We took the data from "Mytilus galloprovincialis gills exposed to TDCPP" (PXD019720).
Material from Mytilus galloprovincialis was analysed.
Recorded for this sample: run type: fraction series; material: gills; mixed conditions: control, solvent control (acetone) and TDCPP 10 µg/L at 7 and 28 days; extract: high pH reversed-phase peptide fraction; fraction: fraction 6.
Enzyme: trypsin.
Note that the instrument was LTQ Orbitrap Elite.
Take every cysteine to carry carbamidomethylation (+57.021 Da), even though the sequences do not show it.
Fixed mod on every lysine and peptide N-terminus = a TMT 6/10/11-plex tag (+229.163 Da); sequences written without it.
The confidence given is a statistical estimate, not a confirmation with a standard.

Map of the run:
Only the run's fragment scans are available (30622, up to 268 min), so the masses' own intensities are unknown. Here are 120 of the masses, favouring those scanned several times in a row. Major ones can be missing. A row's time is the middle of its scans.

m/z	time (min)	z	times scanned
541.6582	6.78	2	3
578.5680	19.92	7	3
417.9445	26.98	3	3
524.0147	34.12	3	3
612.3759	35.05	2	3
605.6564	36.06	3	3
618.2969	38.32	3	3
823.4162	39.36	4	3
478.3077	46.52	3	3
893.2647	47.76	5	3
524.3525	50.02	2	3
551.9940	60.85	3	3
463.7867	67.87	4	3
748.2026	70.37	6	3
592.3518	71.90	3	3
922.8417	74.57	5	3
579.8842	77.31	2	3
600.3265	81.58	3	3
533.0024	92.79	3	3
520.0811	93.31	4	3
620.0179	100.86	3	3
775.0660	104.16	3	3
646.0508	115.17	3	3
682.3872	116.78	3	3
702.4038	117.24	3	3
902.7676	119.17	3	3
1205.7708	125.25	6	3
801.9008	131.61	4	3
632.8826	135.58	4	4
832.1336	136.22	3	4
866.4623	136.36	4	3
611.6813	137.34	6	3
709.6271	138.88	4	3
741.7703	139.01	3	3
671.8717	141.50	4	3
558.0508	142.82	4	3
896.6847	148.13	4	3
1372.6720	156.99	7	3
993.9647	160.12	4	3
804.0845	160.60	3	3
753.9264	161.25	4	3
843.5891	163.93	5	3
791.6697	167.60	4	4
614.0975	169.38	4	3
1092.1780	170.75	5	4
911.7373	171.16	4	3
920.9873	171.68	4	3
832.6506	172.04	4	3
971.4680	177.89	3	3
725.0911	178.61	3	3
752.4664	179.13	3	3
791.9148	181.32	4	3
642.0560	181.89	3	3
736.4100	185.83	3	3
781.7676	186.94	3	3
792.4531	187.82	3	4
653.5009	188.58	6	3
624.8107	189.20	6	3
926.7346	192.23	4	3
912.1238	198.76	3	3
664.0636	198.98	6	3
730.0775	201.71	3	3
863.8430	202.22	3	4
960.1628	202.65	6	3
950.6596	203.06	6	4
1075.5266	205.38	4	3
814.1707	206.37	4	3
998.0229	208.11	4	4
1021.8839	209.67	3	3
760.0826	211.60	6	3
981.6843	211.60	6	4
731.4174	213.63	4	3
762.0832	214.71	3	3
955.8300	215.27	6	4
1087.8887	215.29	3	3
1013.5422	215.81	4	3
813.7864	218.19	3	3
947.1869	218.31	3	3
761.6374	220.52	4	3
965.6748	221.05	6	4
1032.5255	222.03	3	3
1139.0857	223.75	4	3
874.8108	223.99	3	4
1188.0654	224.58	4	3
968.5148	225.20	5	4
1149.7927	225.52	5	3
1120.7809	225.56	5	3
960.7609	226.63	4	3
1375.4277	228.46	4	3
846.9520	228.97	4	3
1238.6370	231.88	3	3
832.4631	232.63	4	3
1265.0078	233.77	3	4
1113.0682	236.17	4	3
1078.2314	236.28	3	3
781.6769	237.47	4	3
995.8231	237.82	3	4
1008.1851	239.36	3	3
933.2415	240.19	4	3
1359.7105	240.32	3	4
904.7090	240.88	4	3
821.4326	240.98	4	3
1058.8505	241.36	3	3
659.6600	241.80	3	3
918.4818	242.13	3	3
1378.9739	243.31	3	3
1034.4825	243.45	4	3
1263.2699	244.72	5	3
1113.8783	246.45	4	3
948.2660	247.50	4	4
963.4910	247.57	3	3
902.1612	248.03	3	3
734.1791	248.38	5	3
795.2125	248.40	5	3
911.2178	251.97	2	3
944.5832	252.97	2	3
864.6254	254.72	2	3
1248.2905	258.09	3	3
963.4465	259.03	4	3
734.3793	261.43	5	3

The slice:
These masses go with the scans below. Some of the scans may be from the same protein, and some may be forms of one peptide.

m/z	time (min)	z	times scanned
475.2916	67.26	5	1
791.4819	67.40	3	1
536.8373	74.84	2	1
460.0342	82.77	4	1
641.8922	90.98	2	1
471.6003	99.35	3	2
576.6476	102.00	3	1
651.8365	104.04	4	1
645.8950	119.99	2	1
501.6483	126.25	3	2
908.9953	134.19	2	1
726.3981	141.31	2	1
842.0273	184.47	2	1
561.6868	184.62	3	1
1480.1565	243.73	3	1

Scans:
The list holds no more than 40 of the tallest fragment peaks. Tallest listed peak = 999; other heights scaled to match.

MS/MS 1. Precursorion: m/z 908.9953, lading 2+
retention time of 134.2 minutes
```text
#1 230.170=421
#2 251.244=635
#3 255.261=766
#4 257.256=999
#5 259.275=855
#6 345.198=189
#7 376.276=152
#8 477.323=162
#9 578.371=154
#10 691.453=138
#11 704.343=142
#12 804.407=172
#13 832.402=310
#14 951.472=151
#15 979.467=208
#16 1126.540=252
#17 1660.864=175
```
Peak identities:
230.170	tag ion
345.198	b1
376.276	y1
477.323	y2
578.371	y3
691.453	y4
704.343	b5
804.407	a6
832.402	b6
951.472	a7
979.467	b7
1126.540	b8
Ranking:
- DTNGSQFFLTTK: 0.90
- DTNGSQFFITTK: 0.05
These differ only by I and L, which have the same mass.
Source protein: Peptidyl-prolyl cis-trans isomerase (MGAL_10B022338, A0A8B6C6Z2)

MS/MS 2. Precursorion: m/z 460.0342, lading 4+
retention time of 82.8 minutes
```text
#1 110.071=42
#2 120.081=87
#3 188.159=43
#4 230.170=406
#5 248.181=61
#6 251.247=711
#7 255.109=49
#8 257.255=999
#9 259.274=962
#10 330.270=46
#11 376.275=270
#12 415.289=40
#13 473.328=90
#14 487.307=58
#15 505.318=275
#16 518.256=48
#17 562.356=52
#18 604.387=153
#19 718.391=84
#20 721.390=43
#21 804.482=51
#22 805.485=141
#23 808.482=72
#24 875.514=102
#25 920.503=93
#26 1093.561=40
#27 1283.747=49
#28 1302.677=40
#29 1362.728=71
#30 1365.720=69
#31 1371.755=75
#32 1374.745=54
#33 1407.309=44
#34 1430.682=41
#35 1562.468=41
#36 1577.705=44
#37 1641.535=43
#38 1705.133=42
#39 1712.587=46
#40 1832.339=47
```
Peak identities:
120.081	immonium F
230.170	tag ion
376.275	y1
415.289	b3-H2O++
487.307	y2-H2O
505.318	y2
604.387	y3
875.514	y5
Ranking:
- KFIDDRVEK: 0.99
Source protein: T-complex protein 1 subunit zeta (MGAL_10B007667, A0A8B6F9J1)

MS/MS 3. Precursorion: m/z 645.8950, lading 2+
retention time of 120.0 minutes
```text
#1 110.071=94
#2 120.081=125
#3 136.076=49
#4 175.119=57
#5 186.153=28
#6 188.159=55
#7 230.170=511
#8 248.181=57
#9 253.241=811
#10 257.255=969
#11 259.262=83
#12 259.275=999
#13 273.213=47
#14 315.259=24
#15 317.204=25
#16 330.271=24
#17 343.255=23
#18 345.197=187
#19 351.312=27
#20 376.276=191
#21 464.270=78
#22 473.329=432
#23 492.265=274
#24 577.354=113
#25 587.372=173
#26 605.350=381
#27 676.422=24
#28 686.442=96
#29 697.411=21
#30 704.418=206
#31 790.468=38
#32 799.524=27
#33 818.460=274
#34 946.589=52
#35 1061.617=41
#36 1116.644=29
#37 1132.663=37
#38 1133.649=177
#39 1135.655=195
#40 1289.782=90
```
Peak identities:
120.081	immonium F
230.170	tag ion
317.204	a1
345.197	b1
376.276	y1
464.270	a2
473.329	y2
492.265	b2
577.354	a3
587.372	y3
605.350	b3
676.422	a4
686.442	y4
704.418	b4
790.468	a5
799.524	y5
818.460	b5
946.589	y6
Ranking:
- DFLVNPK: 0.99
Source protein: prostaglandin-endoperoxide synthase (MGAL_10B072841, A0A8B6H908)

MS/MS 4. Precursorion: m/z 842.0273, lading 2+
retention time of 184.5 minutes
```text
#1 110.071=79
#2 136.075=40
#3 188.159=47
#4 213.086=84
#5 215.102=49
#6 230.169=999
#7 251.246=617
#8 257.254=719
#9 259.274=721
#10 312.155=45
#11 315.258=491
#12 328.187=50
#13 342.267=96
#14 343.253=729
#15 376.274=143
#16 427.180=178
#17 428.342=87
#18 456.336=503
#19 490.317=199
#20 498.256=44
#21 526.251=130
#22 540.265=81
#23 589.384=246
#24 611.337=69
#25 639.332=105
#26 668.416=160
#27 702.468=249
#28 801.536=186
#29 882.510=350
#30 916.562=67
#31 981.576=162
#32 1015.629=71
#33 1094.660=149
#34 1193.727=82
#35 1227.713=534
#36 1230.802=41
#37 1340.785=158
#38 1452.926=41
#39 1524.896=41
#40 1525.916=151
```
Peak identities:
213.086	internal-PD
215.102	internal-DV
230.169	tag ion
312.155	internal-PDV
315.258	a1
328.187	internal-DVL
343.253	b1
376.274	y1
427.180	internal-PDVD
428.342	a2
456.336	b2
490.317	y2
526.251	internal-PDVDV
589.384	y3
639.332	internal-PDVDVL
668.416	b4
702.468	y4
801.536	y5
882.510	b6
916.562	y6
981.576	b7
1015.629	y7
1094.660	b8
1193.727	b9
1227.713	y9
1340.785	y10
Ranking:
- ILPDVDVLVNK: 0.99
Source protein: prostaglandin-endoperoxide synthase (MGAL_10B072841, A0A8B6H908)

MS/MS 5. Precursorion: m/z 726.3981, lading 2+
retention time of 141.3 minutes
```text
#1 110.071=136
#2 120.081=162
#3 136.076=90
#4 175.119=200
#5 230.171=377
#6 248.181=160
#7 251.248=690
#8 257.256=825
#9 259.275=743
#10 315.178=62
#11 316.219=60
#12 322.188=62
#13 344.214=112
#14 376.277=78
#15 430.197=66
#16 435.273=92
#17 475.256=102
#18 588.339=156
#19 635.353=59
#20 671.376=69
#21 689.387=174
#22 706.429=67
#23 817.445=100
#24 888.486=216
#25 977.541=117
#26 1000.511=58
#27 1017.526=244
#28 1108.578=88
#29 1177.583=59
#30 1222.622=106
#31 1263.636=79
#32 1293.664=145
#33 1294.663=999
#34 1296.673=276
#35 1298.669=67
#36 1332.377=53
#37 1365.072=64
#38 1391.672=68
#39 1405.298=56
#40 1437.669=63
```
Peak identities:
120.081	immonium F
175.119	y1
230.171	tag ion
316.219	a1
322.188	y2
344.214	b1
430.197	internal-TQAE
435.273	y3
475.256	b2
588.339	b3
635.353	y5
671.376	b4-H2O
689.387	b4
817.445	b5
888.486	b6
977.541	y8
1017.526	b7
1108.578	y9
Ranking:
- NMLTQAELFR: 0.99
Source protein: Aminomethyltransferase (MGAL_10B086367, A0A8B6FVJ7)

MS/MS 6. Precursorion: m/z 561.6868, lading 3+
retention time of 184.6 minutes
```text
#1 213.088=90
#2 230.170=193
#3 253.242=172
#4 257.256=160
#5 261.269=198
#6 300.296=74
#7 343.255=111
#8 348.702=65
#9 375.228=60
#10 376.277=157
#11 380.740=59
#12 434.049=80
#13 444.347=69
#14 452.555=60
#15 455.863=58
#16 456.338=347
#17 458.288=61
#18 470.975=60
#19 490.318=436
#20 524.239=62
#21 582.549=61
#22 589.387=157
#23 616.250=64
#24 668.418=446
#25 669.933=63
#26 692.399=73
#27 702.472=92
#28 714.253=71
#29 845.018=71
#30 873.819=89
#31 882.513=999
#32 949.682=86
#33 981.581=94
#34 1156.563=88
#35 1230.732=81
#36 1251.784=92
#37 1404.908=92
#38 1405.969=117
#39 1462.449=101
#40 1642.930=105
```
The same neutral mass as scan 4, in a different charge state and at about the same time. The peaks in common include that scan's b2, b4, b6, b7, y1, y2, y3 and y4.
Peak identities:
213.088	internal-PD
230.170	tag ion
343.255	b1
376.277	y1
456.338	b2
490.318	y2
589.387	y3
668.418	b4
702.472	y4
882.513	b6
981.581	b7
Ranking:
- ILPDVDVLVNK: 0.99
Source protein: prostaglandin-endoperoxide synthase (MGAL_10B072841, A0A8B6H908)

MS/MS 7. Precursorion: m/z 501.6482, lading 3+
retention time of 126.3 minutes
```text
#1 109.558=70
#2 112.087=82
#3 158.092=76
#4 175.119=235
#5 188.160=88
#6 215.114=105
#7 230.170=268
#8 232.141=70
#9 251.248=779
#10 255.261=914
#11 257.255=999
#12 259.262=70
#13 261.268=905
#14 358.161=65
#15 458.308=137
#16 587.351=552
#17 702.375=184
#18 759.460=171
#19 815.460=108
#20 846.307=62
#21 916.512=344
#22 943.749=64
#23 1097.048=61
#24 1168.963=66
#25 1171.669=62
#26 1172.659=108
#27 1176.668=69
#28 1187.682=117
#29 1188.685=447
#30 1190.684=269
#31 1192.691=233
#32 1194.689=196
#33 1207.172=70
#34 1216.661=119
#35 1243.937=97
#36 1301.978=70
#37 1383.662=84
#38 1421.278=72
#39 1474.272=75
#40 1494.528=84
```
Peak identities:
112.087	immonium R-NH3
158.092	y1-NH3
175.119	y1
215.114	y2-NH3
230.170	tag ion
232.141	y2
358.161	internal-LDE
458.308	y4
587.351	y5
702.375	y6
815.460	y7
916.512	y8
Ranking:
- KTLDELLGR: 0.99
Source protein: Lectin, mannose-binding 1 (MGAL_10B045010, A0A8B6CGY0)

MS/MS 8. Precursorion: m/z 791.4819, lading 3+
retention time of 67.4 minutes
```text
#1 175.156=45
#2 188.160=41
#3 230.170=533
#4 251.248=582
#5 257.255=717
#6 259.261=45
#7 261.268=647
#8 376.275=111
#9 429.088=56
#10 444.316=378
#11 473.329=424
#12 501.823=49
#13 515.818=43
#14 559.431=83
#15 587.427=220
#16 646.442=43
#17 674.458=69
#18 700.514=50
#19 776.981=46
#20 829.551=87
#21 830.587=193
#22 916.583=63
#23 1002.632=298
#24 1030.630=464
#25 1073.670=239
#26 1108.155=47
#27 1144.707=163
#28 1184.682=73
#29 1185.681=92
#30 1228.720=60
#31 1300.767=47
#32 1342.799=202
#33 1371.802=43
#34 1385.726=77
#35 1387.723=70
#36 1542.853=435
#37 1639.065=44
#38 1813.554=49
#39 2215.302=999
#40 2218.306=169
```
Peak identities:
230.170	tag ion
376.275	y1
473.329	y2
501.823	y5++
515.818	b5++
559.431	a1
587.427	b1
700.514	b2
829.551	b3
830.587	y3
916.583	b4
1002.632	y5
1030.630	b5
1073.670	y6
1144.707	y7
1228.720	b7
1342.799	y9
1542.853	b11
Ranking:
- KIESNPTAAGDKPK: 0.99
Source protein: Peptidyl-prolyl cis-trans isomerase (MGAL_10B022338, A0A8B6C6Z2)

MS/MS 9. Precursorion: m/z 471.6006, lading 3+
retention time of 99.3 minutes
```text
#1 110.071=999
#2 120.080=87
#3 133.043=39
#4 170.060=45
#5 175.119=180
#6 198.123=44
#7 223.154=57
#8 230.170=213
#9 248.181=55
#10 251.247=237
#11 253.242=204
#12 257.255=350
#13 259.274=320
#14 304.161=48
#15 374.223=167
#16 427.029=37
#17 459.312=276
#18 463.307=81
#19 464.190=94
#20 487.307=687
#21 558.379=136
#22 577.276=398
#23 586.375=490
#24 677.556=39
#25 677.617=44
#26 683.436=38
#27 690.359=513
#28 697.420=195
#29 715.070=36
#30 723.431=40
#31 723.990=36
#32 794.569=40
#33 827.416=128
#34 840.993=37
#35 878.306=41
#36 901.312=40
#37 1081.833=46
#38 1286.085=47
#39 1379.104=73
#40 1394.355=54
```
Peak identities:
110.071	immonium H
133.043	immonium C(cam)
175.119	y1
230.170	tag ion
304.161	y2
374.223	b2
459.312	a3
464.190	y3
487.307	b3
558.379	a4
577.276	y4
586.375	b4
690.359	y5
723.431	b5
827.416	y6
Ranking:
- SGLVHLICER: 0.99
Source protein: Protein transport protein SEC24 (MGAL_10B011576, A0A8B6CK18)

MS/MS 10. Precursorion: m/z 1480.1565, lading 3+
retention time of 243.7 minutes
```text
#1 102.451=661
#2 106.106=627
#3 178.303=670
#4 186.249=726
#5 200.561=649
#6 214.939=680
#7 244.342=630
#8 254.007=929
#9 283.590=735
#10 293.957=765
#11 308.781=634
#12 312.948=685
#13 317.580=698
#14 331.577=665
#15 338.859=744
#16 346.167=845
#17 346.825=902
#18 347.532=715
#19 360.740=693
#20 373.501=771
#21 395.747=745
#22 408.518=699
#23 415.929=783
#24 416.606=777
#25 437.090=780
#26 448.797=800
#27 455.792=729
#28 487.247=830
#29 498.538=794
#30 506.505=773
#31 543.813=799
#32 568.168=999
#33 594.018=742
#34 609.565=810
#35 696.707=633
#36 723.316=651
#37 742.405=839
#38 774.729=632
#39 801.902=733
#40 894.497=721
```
Peak identities: none made
Ranking: unidentified

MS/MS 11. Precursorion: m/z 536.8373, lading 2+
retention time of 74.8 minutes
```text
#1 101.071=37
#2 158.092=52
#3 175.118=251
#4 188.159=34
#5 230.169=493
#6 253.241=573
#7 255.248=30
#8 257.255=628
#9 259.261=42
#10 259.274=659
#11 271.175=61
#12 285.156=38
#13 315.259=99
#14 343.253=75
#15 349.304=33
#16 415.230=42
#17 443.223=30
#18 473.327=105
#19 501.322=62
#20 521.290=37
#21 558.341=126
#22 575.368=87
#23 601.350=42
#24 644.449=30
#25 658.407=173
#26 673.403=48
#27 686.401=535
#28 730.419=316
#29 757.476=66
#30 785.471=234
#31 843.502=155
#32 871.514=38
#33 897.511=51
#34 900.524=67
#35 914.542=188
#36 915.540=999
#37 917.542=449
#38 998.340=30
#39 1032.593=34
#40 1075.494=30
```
Peak identities:
101.071	immonium Q
158.092	y1-NH3
175.118	y1
230.169	tag ion
271.175	y2-NH3
285.156	internal-GQV
315.259	a1
343.253	b1
473.327	a3
501.322	b3
558.341	b4
658.407	a5
673.403	y6
686.401	b5
730.419	y7
757.476	a6
785.471	b6
Ranking:
- IGTGQVIR: 0.99
Source protein: peptidylprolyl isomerase (MGAL_10B090571, A0A8B6EBJ6)

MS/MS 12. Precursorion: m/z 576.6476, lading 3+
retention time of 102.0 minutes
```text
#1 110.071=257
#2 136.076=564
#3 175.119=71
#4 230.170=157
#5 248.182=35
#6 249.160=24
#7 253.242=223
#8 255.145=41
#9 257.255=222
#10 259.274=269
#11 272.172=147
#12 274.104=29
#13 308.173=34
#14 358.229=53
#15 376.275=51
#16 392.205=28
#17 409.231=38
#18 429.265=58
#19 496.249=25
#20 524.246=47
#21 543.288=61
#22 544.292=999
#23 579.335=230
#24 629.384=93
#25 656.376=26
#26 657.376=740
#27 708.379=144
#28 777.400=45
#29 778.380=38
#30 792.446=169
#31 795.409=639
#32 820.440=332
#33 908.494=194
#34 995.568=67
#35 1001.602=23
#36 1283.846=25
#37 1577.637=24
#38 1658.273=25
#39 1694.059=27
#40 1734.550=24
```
Peak identities:
110.071	immonium H
136.076	immonium Y
175.119	y1
230.170	tag ion
255.145	y2-NH3
272.172	y2
274.104	internal-SEG
308.173	internal-GLH
358.229	b1
392.205	y3-NH3
409.231	y3
429.265	b2
544.292	b3
579.335	y5
629.384	a4
657.376	b4
708.379	y6
778.380	y7-NH3
792.446	a5
795.409	y7
820.440	b5
908.494	y8
Ranking:
- QADLYISEGLHPR: 0.99
Source protein: T-complex protein 1 subunit zeta (MGAL_10B007667, A0A8B6F9J1)

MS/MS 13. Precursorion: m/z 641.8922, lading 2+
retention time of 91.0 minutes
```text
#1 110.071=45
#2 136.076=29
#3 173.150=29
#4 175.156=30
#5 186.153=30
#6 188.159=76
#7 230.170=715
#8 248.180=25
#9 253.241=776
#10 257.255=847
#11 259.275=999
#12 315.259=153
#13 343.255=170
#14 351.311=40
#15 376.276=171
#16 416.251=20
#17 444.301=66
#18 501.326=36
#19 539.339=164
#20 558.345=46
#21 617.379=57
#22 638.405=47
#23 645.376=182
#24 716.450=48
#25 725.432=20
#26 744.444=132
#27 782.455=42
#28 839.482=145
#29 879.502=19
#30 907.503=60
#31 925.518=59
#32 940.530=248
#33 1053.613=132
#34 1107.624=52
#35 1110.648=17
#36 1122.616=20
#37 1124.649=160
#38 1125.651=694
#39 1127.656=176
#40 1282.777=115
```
Peak identities:
136.076	immonium Y
230.170	tag ion
315.259	a1
343.255	b1
376.276	y1
444.301	b2
501.326	b3
539.339	y2
558.345	b4
617.379	a5
638.405	y3
645.376	b5
716.450	a6
725.432	y4
744.444	b6
782.455	y5
839.482	y6
907.503	b7
940.530	y7
1282.777	precursor
Ranking:
- LTGGSVYK: 0.99
Source protein: Protein transport protein SEC24 (MGAL_10B011576, A0A8B6CK18)

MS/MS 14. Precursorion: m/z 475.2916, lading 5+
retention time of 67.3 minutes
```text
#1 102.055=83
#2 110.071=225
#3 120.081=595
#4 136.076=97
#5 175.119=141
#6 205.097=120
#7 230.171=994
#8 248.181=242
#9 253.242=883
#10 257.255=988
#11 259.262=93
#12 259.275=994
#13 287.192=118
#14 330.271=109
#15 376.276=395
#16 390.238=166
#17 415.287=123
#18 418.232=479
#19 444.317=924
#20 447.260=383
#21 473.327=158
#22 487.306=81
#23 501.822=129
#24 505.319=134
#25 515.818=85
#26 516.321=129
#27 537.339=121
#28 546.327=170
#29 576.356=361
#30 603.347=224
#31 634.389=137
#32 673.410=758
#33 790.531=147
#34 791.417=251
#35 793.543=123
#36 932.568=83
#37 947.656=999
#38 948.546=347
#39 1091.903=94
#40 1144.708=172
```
Same neutral mass as scan 8, at another charge and at about the same time. Shared peaks include scan 8's b5++, y1, y2, y5++ and y7.
Peak identities:
102.055	immonium E
230.171	tag ion
376.276	y1
473.327	y2
501.822	y5++
515.818	b5++
537.339	y6++
1144.708	y7
Ranking:
- KIESNPTAAGDKPK: 0.90
Source protein: Peptidyl-prolyl cis-trans isomerase (MGAL_10B022338, A0A8B6C6Z2)

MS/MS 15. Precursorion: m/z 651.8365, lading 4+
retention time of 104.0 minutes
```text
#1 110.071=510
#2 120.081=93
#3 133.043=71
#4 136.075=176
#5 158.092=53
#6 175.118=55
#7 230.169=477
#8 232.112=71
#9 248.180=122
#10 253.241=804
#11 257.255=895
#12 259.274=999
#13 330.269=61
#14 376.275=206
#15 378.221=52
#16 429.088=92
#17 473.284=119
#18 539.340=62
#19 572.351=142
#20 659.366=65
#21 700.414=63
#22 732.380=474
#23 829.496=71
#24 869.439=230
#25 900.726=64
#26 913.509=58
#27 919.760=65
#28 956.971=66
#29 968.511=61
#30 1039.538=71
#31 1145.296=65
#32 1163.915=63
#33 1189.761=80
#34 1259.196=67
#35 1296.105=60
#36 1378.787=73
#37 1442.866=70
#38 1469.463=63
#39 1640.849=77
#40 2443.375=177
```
Peak identities:
110.071	immonium H
120.081	immonium F
133.043	immonium C(cam)
158.092	y1-NH3
175.118	y1
230.169	tag ion
473.284	y5
572.351	y6
732.380	y7
869.439	y8
968.511	y9
1039.538	y10
Ranking:
- FKEEPGCCVAVHCVAGLGR: 0.90
Source protein: Protein tyrosine phosphatase type IVA (MGAL_10B054397, A0A8B6D820)

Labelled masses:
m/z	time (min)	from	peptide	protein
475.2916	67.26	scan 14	KIESNPTAAGDKPK	Peptidyl-prolyl cis-trans isomerase (A0A8B6C6Z2)
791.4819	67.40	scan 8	KIESNPTAAGDKPK	Peptidyl-prolyl cis-trans isomerase (A0A8B6C6Z2)
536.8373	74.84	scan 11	IGTGQVIR	peptidylprolyl isomerase (A0A8B6EBJ6)
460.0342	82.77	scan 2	KFIDDRVEK	T-complex protein 1 subunit zeta (A0A8B6F9J1)
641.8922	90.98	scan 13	LTGGSVYK	Protein transport protein SEC24 (A0A8B6CK18)
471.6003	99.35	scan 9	SGLVHLICER	Protein transport protein SEC24 (A0A8B6CK18)
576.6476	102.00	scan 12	QADLYISEGLHPR	T-complex protein 1 subunit zeta (A0A8B6F9J1)
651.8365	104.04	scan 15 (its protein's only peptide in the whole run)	FKEEPGCCVAVHCVAGLGR	Protein tyrosine phosphatase type IVA (A0A8B6D820) (rests on one peptide)
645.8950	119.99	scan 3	DFLVNPK	prostaglandin-endoperoxide synthase (A0A8B6H908)
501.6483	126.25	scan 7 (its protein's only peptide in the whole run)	KTLDELLGR	Lectin, mannose-binding 1 (A0A8B6CGY0) (rests on one peptide)
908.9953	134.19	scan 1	DTNGSQFFLTTK	Peptidyl-prolyl cis-trans isomerase (A0A8B6C6Z2)
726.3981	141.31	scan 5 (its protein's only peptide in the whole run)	NMLTQAELFR	Aminomethyltransferase (A0A8B6FVJ7) (rests on one peptide)
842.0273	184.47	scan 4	ILPDVDVLVNK	prostaglandin-endoperoxide synthase (A0A8B6H908)
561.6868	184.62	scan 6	ILPDVDVLVNK	prostaglandin-endoperoxide synthase (A0A8B6H908)
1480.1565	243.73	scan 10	unknown	-

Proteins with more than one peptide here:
- Scans 1, 8 and 14: 2 peptides of Peptidyl-prolyl cis-trans isomerase (MGAL_10B022338, A0A8B6C6Z2). These scans cover residues 134-145 and 169-182 of its 208 residues.
- Scans 2 and 12: 2 peptides of T-complex protein 1 subunit zeta (MGAL_10B007667, A0A8B6F9J1). These scans cover residues 105-117 and 265-273 of its 531 residues.
- Scans 3, 4 and 6: 2 peptides of prostaglandin-endoperoxide synthase (MGAL_10B072841, A0A8B6H908). These scans cover residues 157-167 and 391-397 of its 584 residues.
- Scans 9 and 13: 2 peptides of Protein transport protein SEC24 (MGAL_10B011576, A0A8B6CK18). These scans cover residues 581-590 and 780-787 of its 1159 residues.